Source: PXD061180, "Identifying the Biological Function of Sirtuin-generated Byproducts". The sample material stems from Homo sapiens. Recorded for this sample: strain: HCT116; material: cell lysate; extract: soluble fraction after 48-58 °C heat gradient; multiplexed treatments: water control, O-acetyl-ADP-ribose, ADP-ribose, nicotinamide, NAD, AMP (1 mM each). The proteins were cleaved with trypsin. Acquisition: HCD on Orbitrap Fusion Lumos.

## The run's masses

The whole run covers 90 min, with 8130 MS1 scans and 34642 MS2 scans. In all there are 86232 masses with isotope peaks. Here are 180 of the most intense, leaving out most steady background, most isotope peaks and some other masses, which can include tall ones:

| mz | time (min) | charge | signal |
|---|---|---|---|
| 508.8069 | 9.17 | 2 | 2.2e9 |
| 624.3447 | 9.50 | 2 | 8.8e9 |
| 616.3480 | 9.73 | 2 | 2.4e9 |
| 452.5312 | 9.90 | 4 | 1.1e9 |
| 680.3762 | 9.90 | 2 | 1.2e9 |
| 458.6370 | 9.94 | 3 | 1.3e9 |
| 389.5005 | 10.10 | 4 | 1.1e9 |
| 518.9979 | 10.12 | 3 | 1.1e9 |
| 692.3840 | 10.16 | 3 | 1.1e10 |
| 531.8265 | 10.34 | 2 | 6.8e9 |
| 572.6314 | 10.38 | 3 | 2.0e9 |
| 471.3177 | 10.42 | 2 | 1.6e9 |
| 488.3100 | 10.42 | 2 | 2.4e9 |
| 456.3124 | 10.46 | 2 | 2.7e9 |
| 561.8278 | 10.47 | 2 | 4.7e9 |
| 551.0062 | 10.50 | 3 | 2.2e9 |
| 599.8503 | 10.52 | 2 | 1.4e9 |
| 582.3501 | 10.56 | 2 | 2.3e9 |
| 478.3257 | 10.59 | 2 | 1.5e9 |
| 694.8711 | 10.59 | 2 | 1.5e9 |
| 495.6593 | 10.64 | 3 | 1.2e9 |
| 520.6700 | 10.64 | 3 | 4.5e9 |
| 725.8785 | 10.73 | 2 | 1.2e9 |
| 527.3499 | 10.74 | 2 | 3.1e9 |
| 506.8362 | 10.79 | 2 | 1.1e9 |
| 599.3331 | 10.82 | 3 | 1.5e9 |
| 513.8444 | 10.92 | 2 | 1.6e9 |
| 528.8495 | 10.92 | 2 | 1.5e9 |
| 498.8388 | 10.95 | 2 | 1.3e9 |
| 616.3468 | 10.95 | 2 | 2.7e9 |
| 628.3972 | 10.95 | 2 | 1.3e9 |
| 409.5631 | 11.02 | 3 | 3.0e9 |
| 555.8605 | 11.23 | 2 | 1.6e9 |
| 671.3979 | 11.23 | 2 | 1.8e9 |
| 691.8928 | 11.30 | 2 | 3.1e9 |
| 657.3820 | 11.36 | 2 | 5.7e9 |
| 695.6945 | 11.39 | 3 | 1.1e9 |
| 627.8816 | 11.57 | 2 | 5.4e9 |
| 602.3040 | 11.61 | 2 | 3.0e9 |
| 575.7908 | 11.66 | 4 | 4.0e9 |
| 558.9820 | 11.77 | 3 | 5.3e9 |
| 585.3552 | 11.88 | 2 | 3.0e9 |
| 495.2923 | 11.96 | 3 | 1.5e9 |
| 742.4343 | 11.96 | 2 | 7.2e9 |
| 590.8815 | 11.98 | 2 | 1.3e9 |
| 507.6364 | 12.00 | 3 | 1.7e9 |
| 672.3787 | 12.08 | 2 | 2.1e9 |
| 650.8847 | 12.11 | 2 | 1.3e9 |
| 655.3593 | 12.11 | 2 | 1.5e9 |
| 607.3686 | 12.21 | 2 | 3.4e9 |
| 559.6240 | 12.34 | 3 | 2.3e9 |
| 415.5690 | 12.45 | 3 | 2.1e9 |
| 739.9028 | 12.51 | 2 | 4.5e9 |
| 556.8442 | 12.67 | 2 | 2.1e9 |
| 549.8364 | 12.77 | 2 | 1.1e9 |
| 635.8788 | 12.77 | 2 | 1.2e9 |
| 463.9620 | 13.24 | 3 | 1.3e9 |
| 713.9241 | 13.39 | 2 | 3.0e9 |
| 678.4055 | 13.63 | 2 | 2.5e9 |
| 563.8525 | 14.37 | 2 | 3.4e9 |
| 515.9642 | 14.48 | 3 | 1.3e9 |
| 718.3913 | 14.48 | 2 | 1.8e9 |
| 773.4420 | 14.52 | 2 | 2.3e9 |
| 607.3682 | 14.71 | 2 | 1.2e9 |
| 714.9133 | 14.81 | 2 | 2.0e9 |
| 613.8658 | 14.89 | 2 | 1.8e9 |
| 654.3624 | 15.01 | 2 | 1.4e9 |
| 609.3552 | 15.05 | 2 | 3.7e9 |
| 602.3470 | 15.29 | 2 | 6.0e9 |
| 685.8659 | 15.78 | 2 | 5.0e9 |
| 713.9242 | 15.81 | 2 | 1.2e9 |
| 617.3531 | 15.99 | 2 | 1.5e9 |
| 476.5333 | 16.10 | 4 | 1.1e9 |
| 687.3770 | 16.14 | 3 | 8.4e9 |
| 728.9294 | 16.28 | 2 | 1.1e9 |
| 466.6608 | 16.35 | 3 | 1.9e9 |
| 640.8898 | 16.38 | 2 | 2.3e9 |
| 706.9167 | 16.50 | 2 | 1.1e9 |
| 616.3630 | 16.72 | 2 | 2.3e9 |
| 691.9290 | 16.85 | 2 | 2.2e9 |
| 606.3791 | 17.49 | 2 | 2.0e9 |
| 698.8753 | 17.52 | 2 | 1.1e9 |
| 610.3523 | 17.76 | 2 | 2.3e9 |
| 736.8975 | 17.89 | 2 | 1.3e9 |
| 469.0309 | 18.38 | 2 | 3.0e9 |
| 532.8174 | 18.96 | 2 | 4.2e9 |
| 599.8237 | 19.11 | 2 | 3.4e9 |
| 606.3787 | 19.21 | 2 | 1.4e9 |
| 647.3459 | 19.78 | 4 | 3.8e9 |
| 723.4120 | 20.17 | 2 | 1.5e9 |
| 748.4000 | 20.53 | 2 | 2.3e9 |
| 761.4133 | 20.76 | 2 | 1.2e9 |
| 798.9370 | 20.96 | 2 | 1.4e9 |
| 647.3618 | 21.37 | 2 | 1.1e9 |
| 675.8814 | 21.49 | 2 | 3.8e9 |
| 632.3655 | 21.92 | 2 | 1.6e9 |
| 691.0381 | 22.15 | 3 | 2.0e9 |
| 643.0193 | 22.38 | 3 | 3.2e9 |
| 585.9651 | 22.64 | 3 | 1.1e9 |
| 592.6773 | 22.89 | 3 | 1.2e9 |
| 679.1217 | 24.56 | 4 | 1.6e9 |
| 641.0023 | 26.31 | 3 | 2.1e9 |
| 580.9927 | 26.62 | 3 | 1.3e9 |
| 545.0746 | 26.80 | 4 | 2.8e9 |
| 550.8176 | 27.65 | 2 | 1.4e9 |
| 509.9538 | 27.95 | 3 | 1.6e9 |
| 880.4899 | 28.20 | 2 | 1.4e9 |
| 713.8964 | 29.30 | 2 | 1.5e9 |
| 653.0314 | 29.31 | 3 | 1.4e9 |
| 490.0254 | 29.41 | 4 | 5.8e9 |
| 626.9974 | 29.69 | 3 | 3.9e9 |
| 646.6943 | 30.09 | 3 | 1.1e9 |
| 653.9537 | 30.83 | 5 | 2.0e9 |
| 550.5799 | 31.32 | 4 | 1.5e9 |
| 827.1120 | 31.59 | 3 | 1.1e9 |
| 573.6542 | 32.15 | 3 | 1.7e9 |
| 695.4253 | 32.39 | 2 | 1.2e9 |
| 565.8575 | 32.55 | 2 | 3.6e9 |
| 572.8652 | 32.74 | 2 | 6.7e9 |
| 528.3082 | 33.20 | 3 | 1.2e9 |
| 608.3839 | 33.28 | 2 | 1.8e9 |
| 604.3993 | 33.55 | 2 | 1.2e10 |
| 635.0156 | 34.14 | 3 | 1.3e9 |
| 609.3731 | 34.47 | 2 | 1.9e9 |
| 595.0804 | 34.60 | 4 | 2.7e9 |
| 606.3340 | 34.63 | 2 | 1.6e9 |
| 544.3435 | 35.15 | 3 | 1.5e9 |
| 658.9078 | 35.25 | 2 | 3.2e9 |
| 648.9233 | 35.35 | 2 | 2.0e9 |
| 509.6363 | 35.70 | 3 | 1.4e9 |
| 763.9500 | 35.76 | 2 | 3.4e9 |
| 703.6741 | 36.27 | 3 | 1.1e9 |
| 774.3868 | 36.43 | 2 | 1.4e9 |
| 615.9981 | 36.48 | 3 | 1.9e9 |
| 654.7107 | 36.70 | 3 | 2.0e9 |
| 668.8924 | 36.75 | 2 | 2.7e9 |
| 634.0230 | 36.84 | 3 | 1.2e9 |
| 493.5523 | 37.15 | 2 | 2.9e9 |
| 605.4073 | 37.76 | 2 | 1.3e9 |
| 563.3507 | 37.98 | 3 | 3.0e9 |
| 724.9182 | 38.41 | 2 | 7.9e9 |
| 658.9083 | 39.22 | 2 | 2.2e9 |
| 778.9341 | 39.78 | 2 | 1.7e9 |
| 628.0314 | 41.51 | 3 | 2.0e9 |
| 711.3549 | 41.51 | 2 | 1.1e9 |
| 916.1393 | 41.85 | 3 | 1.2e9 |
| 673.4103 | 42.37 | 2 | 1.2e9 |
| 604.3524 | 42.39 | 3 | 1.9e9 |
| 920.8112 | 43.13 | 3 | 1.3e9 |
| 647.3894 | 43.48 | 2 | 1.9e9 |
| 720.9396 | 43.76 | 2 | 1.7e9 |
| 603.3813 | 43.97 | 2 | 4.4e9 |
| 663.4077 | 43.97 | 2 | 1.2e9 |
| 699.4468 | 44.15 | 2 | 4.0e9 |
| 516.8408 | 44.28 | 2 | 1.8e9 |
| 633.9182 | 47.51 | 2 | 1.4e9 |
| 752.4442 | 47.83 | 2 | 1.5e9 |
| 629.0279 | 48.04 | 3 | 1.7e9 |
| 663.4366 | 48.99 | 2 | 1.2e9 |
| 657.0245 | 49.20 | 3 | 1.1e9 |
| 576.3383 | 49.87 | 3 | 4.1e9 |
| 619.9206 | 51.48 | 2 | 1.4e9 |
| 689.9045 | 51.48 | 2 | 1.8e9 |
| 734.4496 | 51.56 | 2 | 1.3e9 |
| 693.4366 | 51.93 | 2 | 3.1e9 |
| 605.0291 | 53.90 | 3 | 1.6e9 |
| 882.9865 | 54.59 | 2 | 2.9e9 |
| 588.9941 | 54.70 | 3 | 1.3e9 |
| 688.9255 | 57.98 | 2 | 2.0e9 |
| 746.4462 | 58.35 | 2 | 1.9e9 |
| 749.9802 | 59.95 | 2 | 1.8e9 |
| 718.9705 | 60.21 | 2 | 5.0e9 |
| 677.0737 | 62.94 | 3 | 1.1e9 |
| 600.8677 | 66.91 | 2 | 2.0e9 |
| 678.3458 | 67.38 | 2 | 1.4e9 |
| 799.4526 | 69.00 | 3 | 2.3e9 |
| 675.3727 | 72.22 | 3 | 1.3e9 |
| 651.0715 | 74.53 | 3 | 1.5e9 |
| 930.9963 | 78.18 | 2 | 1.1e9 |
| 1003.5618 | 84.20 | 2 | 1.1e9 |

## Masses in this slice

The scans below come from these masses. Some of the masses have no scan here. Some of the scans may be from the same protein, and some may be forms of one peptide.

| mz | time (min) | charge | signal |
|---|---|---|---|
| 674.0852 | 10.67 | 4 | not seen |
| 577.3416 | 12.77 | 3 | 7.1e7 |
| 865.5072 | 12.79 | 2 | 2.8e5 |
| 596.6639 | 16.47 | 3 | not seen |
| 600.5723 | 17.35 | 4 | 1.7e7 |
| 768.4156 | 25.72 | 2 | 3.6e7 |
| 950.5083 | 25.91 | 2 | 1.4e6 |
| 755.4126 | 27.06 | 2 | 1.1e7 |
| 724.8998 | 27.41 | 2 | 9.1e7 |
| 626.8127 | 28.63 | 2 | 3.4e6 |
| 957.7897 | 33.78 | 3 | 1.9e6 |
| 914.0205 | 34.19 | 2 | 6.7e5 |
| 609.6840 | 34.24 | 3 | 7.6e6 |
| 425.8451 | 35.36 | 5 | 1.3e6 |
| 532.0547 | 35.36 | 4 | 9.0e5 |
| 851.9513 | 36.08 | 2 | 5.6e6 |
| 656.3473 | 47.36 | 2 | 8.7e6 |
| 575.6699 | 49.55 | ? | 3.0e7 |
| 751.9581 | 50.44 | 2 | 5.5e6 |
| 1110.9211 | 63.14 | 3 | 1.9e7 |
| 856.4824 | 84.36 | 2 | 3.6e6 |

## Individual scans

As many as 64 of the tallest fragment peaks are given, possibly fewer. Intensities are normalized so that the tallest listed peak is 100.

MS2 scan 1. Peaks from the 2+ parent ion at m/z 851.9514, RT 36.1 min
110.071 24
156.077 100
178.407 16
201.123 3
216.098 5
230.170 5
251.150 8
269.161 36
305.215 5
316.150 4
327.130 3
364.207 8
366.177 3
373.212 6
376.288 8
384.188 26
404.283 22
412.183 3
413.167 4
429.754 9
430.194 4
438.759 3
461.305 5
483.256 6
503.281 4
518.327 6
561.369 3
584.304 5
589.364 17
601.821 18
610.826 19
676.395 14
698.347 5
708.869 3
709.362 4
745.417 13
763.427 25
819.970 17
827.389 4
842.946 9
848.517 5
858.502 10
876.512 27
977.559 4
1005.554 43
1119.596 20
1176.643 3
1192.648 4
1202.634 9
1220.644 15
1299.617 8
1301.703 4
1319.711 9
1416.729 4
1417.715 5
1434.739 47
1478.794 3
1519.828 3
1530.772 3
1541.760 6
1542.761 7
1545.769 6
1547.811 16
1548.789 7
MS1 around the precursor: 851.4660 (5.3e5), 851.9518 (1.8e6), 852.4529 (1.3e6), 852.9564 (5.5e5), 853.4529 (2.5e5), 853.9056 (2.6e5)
Top hit: [+304.2071]-VGGASSLENTVDLH (0.99)
Interpreted peaks:
110.071  immonium H
156.077  y1
201.123  internal SL
216.098  internal NT
251.150  y2-H2O
269.161  y2
305.215  tag ion
316.150  internal TVD
366.177  y3-H2O
376.288  a1
384.188  y3
404.283  b1
430.194  internal NTVD
461.305  b2
483.256  y4
518.327  b3
561.369  a4
584.304  y5
589.364  b4
676.395  b5
698.347  y6
745.417  b6-H2O
763.427  b6
827.389  y7
842.946  prec-H2O++
848.517  a7
858.502  b7-H2O
876.512  b7
977.559  a8
1005.554  b8
1119.596  b9
1192.648  a10
1202.634  b10-H2O
1220.644  b10
1299.617  y13
1301.703  b11-H2O
1319.711  b11
1416.729  b12-H2O
1417.715  b12-NH3
1434.739  b12
1519.828  a13
1547.811  b13

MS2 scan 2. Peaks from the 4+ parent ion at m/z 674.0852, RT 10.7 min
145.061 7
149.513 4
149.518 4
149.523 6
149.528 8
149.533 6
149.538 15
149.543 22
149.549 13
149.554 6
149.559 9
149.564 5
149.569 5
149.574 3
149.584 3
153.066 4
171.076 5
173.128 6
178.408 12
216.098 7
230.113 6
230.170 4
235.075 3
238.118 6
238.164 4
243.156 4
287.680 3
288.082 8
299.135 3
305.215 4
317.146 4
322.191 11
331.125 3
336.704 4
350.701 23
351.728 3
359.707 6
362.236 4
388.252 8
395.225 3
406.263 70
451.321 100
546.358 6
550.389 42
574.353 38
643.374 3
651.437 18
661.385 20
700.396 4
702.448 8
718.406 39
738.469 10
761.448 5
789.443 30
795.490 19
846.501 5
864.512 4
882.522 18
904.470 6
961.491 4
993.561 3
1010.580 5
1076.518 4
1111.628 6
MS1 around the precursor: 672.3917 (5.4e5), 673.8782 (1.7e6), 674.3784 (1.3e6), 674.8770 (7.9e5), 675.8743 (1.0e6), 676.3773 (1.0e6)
Top hit: none found

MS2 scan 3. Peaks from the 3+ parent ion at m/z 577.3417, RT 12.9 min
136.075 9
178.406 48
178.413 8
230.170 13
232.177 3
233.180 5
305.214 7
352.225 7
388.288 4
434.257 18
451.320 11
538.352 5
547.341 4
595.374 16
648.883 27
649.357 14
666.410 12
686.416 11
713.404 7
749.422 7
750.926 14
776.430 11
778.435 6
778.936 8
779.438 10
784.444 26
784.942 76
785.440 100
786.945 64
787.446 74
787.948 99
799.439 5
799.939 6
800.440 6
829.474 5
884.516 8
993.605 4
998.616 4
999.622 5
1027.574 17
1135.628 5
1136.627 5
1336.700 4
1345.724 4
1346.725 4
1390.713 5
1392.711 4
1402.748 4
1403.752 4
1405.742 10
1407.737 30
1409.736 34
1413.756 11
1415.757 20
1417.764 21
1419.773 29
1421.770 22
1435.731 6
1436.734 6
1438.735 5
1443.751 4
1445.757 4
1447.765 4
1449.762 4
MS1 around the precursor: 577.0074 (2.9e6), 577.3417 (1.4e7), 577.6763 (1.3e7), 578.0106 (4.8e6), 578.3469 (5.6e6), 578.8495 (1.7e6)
Top hit: [+304.2071]-EIRPTYAGSK[+304.2071] (0.99)
Interpreted peaks:
136.075  immonium Y
305.214  tag ion
352.225  b3++
434.257  b1
451.320  y1
538.352  y2
547.341  b2
595.374  y3
648.883  y9++
666.410  y4
686.416  b3-NH3
829.474  y5
884.516  b5-NH3
1027.574  y7

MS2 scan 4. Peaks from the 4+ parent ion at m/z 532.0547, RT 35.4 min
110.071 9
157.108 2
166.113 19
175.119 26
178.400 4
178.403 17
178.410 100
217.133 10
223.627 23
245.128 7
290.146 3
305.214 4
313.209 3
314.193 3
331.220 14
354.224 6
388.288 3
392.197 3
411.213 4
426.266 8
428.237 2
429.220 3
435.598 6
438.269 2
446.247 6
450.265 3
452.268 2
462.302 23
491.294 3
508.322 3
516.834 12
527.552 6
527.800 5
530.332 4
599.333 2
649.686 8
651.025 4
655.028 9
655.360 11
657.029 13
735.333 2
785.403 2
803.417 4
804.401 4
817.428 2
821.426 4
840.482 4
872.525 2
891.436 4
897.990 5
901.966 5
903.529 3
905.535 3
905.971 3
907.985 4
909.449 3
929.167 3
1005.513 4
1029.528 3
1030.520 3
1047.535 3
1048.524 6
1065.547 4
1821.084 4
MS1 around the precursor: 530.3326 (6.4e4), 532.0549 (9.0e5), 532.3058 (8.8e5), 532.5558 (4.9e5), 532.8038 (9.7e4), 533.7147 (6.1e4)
Top hit: [+304.2071]-WK[+304.2071]HPFFLDDRR (0.99)
Interpreted peaks:
110.071  immonium H
157.108  y1-H2O
166.113  y2++
175.119  y1
217.133  internal PF-CO
223.627  y3++
245.128  internal PF
305.214  tag ion
313.209  y2-H2O
314.193  y2-NH3
331.220  y2
354.224  b3+++
392.197  internal PFF
411.213  y6++
428.237  y3-H2O
429.220  y3-NH3
435.598  b5+++
446.247  y3
462.302  b2++
491.294  b1
527.552  prec-H2O++++
527.800  prec-NH3++++
735.333  internal PFFLDD
803.417  y6-H2O
804.401  y6-NH3
821.426  y6
840.482  b8++
897.990  b9++
1047.535  y8-H2O
1048.524  y8-NH3
1065.547  y8

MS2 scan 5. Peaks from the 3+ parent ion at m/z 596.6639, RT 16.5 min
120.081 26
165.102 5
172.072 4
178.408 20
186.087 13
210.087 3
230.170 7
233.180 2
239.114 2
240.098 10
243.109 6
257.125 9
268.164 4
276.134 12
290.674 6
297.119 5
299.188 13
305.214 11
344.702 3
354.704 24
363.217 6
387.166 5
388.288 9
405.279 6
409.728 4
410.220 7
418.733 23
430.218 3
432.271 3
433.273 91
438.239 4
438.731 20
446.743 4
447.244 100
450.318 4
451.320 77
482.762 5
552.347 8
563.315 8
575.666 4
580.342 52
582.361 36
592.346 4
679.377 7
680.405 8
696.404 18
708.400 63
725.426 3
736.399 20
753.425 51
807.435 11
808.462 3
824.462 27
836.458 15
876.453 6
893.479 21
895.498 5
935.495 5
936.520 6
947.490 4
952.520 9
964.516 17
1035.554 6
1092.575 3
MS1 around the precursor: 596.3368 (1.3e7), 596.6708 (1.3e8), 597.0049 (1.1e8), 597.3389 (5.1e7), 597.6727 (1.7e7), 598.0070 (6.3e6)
Top hit: [+304.2071]-QFQQGAAGNMK[+304.2071] (0.99)
Interpreted peaks:
120.081  immonium F
172.072  internal GN
186.087  internal QG
243.109  internal AGN
257.125  internal QQ
276.134  internal FQ
305.214  tag ion
405.279  a1
433.273  b1
451.320  y1
552.347  a2
563.315  b2-NH3
580.342  b2
582.361  y2
679.377  y3-NH3
680.405  a3
696.404  y3
708.400  b3
736.399  y4-NH3
753.425  y4
807.435  y5-NH3
808.462  a4
824.462  y5
836.458  b4
876.453  b5-NH3
893.479  b5
895.498  y6
935.495  y7-NH3
936.520  a6
947.490  b6-NH3
952.520  y7
964.516  b6
1035.554  b7
1092.575  b8

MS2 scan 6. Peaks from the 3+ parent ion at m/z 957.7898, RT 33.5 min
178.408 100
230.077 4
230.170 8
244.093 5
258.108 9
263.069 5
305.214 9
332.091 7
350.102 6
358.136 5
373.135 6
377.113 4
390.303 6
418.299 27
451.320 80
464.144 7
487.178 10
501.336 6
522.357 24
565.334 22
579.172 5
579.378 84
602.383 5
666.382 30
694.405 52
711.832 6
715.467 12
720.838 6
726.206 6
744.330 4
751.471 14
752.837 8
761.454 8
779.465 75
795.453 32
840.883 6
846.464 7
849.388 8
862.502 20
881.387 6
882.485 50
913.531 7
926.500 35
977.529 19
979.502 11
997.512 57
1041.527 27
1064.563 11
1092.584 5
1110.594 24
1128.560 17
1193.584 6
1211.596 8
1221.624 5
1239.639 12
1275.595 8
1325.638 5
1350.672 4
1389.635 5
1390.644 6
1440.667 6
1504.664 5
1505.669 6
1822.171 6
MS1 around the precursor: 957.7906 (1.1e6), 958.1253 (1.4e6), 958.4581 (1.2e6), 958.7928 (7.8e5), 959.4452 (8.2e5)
Top hit: [+304.2071]-LM[+31.9898]TIMDSM[+15.9949]NDQELDSTDGAK[+304.2071] (0.50); [+304.2071]-LMTIM[+31.9898]DSM[+15.9949]NDQELDSTDGAK[+304.2071] (0.40)
Positional isomers that this scan does not fully resolve.
Interpreted peaks, taking the likeliest candidate:
230.077  internal ND
244.093  internal DQ
258.108  internal QE
305.214  tag ion
332.091  internal DSM[+15.9949]-H2O
350.102  internal DSM[+15.9949]
358.136  internal NDQ
373.135  internal DQE
377.113  internal M[+15.9949]ND
390.303  a1
418.299  b1
451.320  y1
464.144  internal DSM[+15.9949]N
487.178  internal NDQE
522.357  y2
579.378  y3
694.405  y4
795.453  b4
882.485  y6
926.500  b5
979.502  y7-H2O
997.512  y7
1041.527  b6
1092.584  y8-H2O
1110.594  y8
1128.560  b7
1211.596  b8-CH4SO
1221.624  y9-H2O
1239.639  y9
1275.595  b8
1325.638  b9-CH4SO
1350.672  y10-NH3
1389.635  b9
1390.644  b9 iso1
1440.667  b10-CH4SO
1504.664  b10
1505.669  b10 iso1

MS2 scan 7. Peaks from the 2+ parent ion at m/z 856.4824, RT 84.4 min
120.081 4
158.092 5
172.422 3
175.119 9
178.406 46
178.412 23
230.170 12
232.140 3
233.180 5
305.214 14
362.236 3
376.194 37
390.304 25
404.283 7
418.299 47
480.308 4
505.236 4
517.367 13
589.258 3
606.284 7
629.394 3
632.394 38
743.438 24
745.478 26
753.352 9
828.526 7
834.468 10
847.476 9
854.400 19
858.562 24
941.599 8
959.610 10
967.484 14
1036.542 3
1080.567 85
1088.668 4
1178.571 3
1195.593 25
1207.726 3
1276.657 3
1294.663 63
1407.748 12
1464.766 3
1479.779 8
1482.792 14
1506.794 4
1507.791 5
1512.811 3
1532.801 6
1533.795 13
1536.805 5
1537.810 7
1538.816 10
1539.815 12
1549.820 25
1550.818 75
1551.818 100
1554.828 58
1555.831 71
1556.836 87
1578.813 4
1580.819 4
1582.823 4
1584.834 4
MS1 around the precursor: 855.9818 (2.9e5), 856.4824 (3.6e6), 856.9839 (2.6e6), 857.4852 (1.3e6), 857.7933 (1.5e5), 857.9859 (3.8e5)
Top hit: [+304.2071]-IVDLITFTEGSGR (0.99)
Interpreted peaks:
120.081  immonium F
158.092  y1-NH3
175.119  y1
232.140  y2
305.214  tag ion
376.194  y4
390.304  a1
418.299  b1
505.236  y5
517.367  b2
589.258  y6-NH3
606.284  y6
632.394  b3
745.478  b4
753.352  y7
847.476  prec-H2O++
854.400  y8
858.562  b5
941.599  b6-H2O
959.610  b6
967.484  y9
1080.567  y10
1088.668  b7-H2O
1178.571  y11-NH3
1195.593  y11
1207.726  b8
1276.657  y12-H2O
1294.663  y12

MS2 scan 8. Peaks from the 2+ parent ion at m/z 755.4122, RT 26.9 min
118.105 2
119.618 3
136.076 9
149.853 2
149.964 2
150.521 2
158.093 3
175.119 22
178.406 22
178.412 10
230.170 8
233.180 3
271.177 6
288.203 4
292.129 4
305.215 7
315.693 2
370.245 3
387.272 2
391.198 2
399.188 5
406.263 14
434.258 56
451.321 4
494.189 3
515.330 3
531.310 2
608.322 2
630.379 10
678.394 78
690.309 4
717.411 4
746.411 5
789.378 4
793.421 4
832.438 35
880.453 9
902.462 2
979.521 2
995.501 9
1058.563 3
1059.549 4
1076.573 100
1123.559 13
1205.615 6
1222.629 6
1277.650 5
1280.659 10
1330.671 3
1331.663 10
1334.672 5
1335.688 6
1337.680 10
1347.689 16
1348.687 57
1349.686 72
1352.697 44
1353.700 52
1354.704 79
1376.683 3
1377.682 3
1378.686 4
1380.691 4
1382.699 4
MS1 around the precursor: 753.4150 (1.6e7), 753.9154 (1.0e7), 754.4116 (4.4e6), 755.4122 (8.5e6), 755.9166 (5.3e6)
Top hit: [+304.2071]-EPVSDYQVLR (0.99)
Interpreted peaks:
136.076  immonium Y
158.093  y1-NH3
175.119  y1
271.177  y2-NH3
288.203  y2
292.129  internal YQ
305.215  tag ion
370.245  y3-NH3
387.272  y3
391.198  internal YQV
399.188  internal PVSD
406.263  a1
434.258  b1
494.189  internal SDYQ
515.330  y4
531.310  b2
630.379  b3
678.394  y5
690.309  internal PVSDYQ
717.411  b4
746.411  prec-H2O++
793.421  y6
832.438  b5
880.453  y7
979.521  y8
995.501  b6
1058.563  y9-H2O
1059.549  y9-NH3
1076.573  y9
1123.559  b7
1222.629  b8

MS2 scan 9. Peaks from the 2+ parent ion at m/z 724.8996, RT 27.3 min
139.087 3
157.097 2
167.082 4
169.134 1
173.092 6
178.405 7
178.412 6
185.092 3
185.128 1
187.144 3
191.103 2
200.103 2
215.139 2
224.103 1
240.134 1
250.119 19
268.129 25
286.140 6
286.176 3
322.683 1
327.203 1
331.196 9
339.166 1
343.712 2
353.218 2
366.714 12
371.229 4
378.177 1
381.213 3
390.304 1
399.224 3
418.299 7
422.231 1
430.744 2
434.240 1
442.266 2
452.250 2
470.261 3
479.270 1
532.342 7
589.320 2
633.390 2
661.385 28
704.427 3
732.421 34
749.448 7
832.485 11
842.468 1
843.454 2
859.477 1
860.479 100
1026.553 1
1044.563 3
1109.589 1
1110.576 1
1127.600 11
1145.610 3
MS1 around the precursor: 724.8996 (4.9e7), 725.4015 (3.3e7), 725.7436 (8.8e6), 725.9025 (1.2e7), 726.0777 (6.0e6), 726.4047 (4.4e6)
Top hit: [+304.2071]-LNEAQPSTIAT (0.99)
Interpreted peaks:
157.097  internal PS-CO
167.082  internal PS-H2O
173.092  y2-H2O
185.092  internal PS
185.128  internal IA
187.144  internal TI-CO
191.103  y2
200.103  internal AQ
215.139  internal TI
268.129  internal PST-H2O
286.140  internal PST
286.176  y3-H2O
390.304  a1
399.224  internal PSTI
418.299  b1
470.261  internal PSTIA
532.342  b2
589.320  y6
633.390  a3
661.385  b3
704.427  a4
732.421  b4
832.485  a5
842.468  b5-H2O
843.454  b5-NH3
860.479  b5
1026.553  b7-H2O
1044.563  b7
1127.600  b8-H2O
1145.610  b8

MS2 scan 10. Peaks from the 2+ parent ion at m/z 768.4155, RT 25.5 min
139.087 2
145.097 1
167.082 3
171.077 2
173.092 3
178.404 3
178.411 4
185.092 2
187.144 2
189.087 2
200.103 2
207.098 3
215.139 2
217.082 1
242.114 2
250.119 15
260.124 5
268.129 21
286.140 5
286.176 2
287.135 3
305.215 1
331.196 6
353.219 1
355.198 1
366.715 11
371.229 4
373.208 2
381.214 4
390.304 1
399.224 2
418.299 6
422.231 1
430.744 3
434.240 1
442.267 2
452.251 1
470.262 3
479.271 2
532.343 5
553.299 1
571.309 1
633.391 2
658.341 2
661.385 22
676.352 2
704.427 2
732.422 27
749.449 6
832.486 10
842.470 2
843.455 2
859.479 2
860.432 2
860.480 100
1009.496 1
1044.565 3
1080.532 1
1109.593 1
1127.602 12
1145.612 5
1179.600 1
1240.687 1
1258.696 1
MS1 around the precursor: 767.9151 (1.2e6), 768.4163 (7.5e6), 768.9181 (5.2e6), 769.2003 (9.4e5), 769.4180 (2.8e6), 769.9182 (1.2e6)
Against scan 9, the neutral mass is about 87.03 Da heavier. The peaks in common include scan 9's b1, b2, b3, b4, b5, b7 and b8. Moved by the same mass: scan 9's y6 to 676.352 (y7 here).
Top hit: [+304.2071]-LNEAQPSTIATS (0.99)
Interpreted peaks:
145.097  internal AT-CO
167.082  internal PS-H2O
173.092  internal AT
185.092  internal PS
187.144  internal TI-CO
189.087  y2-H2O
200.103  internal AQ
207.098  y2
215.139  internal TI
260.124  y3-H2O
268.129  internal PST-H2O
286.140  internal PST
286.176  internal TIA
305.215  tag ion
373.208  y4-H2O
390.304  a1
399.224  internal PSTI
418.299  b1
470.262  internal PSTIA
532.343  b2
571.309  internal PSTIAT
633.391  a3
658.341  y7-H2O
661.385  b3
676.352  y7
704.427  a4
732.422  b4
832.486  a5
842.470  b5-H2O
843.455  b5-NH3
860.480  b5
1044.565  b7
1127.602  b8-H2O
1145.612  b8
1240.687  b9-H2O
1258.696  b9

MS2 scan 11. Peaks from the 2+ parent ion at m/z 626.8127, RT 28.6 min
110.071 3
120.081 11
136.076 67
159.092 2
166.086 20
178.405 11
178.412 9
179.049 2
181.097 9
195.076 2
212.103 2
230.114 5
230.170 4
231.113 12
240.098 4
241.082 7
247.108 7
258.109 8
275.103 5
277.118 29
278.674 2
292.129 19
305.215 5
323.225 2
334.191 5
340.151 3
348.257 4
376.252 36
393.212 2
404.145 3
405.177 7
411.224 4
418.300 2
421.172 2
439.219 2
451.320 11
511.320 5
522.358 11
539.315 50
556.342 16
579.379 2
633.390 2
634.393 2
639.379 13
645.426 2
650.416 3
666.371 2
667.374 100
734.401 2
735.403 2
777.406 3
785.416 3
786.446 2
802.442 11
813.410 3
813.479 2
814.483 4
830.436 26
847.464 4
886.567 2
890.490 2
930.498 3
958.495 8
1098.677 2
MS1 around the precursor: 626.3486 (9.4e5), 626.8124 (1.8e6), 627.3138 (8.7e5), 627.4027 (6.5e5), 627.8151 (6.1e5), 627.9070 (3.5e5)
Top hit: [+304.2071]-AYQYQEF (0.98)
Interpreted peaks:
120.081  immonium F
136.076  immonium Y
166.086  y1
230.114  internal QE-CO
240.098  internal QE-H2O
258.109  internal QE
277.118  y2-H2O
292.129  internal YQ
305.215  tag ion
348.257  a1
376.252  b1
405.177  y3-H2O
421.172  internal YQE
511.320  a2
539.315  b2
639.379  a3
667.374  b3
802.442  a4
813.410  b4-NH3
830.436  b4
930.498  a5
958.495  b5

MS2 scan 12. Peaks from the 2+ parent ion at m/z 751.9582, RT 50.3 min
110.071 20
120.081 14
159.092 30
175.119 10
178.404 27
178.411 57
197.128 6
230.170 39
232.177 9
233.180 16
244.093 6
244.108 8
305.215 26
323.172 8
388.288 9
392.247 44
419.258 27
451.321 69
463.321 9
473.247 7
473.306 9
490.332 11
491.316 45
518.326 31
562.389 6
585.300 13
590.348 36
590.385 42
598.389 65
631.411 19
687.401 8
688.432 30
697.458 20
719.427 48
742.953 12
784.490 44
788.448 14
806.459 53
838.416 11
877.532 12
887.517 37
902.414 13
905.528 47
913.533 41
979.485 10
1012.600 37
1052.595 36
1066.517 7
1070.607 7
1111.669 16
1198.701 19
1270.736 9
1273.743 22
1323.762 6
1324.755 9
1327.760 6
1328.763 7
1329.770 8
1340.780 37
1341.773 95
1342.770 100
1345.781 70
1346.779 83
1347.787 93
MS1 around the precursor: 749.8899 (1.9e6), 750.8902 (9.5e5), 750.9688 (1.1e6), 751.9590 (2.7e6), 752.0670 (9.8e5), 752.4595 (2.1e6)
Top hit: [+304.2071]-SVVESVFK[+304.2071] (0.99)
Interpreted peaks:
120.081  immonium F
305.215  tag ion
392.247  b1
451.321  y1
463.321  a2
473.306  b2-H2O
491.316  b2
562.389  a3
590.385  b3
598.389  y2
697.458  y3
719.427  b4
742.953  prec-H2O++
784.490  y4
788.448  b5-H2O
806.459  b5
877.532  a6
887.517  b6-H2O
905.528  b6
913.533  y5
1012.600  y6
1052.595  b7
1111.669  y7

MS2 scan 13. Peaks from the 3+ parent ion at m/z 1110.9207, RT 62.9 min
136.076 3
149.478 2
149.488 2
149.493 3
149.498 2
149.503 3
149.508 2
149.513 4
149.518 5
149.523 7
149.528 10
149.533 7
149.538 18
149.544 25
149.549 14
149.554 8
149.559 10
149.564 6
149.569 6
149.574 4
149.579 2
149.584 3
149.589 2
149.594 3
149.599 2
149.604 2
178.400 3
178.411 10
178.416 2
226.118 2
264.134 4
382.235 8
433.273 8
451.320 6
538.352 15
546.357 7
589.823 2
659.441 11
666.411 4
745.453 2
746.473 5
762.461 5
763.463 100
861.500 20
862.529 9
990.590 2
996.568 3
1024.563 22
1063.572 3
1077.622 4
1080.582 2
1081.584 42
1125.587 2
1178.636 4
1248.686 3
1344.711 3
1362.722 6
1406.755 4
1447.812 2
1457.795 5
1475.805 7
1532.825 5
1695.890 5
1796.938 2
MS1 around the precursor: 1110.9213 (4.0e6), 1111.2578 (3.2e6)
Top hit: [+304.2071]-QLLSDYGPPSLGYTQGTGNSQVPQSK[+304.2071] (0.99)
Interpreted peaks:
136.076  immonium Y
226.118  internal PQ
382.235  y4++
433.273  b1
451.320  y1
538.352  y2
546.357  b2
659.441  b3
666.411  y3
745.453  y4-H2O
746.473  b4
763.463  y4
861.500  b5
862.529  y5
990.590  y6
996.568  a6
1024.563  b6
1063.572  b7-H2O
1077.622  y7
1081.584  b7
1125.587  y19++
1178.636  b8
1248.686  y9
1344.711  b10-H2O
1362.722  b10
1406.755  y11
1447.812  a11
1457.795  b11-H2O
1475.805  b11
1532.825  b12
1695.890  b13
1796.938  b14

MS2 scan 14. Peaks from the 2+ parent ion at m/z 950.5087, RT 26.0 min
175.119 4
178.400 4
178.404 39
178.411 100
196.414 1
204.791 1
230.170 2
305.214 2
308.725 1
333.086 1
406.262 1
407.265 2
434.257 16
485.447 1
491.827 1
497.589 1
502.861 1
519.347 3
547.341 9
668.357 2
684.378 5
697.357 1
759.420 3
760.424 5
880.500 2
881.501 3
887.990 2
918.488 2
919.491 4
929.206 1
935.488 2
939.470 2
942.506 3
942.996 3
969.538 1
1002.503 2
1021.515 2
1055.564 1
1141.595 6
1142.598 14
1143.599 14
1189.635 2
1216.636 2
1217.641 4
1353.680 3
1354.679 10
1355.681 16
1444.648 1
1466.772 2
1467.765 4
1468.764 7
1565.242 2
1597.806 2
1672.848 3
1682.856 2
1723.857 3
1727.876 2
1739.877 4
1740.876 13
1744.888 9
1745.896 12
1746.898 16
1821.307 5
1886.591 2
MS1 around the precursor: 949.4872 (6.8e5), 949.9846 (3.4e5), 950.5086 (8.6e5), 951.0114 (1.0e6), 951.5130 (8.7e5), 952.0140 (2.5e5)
Top hit: [+304.2071]-ELPDSSSPVPANNIR (0.90)
Interpreted peaks:
175.119  y1
305.214  tag ion
406.262  a1
434.257  b1
519.347  a2
547.341  b2
684.378  y6
759.420  b4
880.500  y8
1002.503  b7-H2O
1141.595  y11
1216.636  b9
1353.680  y13
1466.772  y14

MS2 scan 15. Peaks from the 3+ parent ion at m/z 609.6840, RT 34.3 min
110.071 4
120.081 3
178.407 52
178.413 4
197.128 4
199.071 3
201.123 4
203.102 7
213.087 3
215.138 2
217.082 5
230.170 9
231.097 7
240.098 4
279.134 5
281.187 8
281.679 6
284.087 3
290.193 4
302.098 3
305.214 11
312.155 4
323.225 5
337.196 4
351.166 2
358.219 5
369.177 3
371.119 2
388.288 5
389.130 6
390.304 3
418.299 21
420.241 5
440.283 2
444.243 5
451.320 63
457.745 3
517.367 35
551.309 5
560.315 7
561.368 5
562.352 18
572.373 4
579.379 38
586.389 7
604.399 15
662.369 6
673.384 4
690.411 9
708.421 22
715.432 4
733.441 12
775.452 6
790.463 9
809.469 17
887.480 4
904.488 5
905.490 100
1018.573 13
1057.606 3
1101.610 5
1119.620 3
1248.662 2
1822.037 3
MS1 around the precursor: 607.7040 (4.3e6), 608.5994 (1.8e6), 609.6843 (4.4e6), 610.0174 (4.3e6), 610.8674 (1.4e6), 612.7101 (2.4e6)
Top hit: [+304.2071]-LVSEGDLTEQK[+304.2071] (0.99)
Interpreted peaks:
197.128  internal LT-H2O
199.071  internal SE-H2O
203.102  internal TE-CO
213.087  internal TE-H2O
215.138  internal LT
217.082  internal SE
231.097  internal TE
281.679  y2-NH3++
284.087  internal EGD-H2O
290.193  y2++
302.098  internal EGD
305.214  tag ion
389.130  internal SEGD
390.304  a1
418.299  b1
451.320  y1
517.367  b2
561.368  y2-H2O
562.352  y2-NH3
579.379  y2
586.389  b3-H2O
604.399  b3
690.411  y3-H2O
708.421  y3
715.432  b4-H2O
733.441  b4
790.463  b5
809.469  y4
887.480  b6-H2O
905.490  b6
1018.573  b7
1101.610  b8-H2O
1119.620  b8
1248.662  b9

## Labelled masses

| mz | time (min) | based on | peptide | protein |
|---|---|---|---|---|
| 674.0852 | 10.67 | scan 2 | unknown | - |
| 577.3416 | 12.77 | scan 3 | [+304.2071]-EIRPTYAGSK[+304.2071] | CDK2AP1 (or a close relative) |
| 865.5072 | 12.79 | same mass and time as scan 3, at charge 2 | [+304.2071]-EIRPTYAGSK[+304.2071] | CDK2AP1 (or a close relative) |
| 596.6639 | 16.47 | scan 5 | [+304.2071]-QFQQGAAGNMK[+304.2071] | SRP54 |
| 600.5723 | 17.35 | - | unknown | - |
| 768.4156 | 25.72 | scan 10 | [+304.2071]-LNEAQPSTIATS | EIF6 |
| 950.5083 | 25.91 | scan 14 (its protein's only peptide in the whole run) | [+304.2071]-ELPDSSSPVPANNIR | PAPOLG (rests on one peptide) |
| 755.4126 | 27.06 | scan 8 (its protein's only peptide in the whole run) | [+304.2071]-EPVSDYQVLR | TAF8 (rests on one peptide) |
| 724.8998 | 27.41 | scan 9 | [+304.2071]-LNEAQPSTIAT | EIF6 |
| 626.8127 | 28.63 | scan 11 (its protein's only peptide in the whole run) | [+304.2071]-AYQYQEF | GPATCH2 (rests on one peptide) |
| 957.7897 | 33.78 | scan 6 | [+304.2071]-LM[+31.9898]TIMDSM[+15.9949]NDQELDSTDGAK[+304.2071] (site uncertain) | SRP54 |
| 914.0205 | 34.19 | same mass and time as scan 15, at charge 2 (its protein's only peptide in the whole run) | [+304.2071]-LVSEGDLTEQK[+304.2071] | PDS5A (rests on one peptide) |
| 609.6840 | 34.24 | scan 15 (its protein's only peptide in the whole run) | [+304.2071]-LVSEGDLTEQK[+304.2071] | PDS5A (rests on one peptide) |
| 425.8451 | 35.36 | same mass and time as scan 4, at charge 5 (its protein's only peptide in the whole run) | [+304.2071]-WK[+304.2071]HPFFLDDRR | ASAH1 (rests on one peptide) |
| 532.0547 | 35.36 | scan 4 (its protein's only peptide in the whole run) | [+304.2071]-WK[+304.2071]HPFFLDDRR | ASAH1 (rests on one peptide) |
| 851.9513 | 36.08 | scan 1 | [+304.2071]-VGGASSLENTVDLH | IRF3 |
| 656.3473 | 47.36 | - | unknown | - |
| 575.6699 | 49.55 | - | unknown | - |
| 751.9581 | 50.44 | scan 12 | [+304.2071]-SVVESVFK[+304.2071] | EIF6 |
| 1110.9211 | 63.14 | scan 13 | [+304.2071]-QLLSDYGPPSLGYTQGTGNSQVPQSK[+304.2071] | CDK2AP1 |
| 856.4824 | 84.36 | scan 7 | [+304.2071]-IVDLITFTEGSGR | IRF3 |

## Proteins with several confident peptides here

- Scans 1 and 7: 2 peptides of Interferon regulatory factor 3 (IRF3, Q14653). These scans cover residues 326-338 and 381-394 of its 427 residues.
- Scans 3 and 13: 2 peptides of Cyclin-dependent kinase 2-associated protein 1 (CDK2AP1, O14519). These scans cover residues 37-62 and 76-85 of its 115 residues. 1 of the peptides could also come from a close relative.
- Scans 5 and 6: 2 peptides of Signal recognition particle subunit SRP54 (SRP54, P61011). These scans cover residues 375-394 and 486-496 of its 504 residues.
- Scans 9, 10 and 12: 3 peptides of Eukaryotic translation initiation factor 6 (EIF6, P56537). These scans cover residues 216-235 of its 245 residues.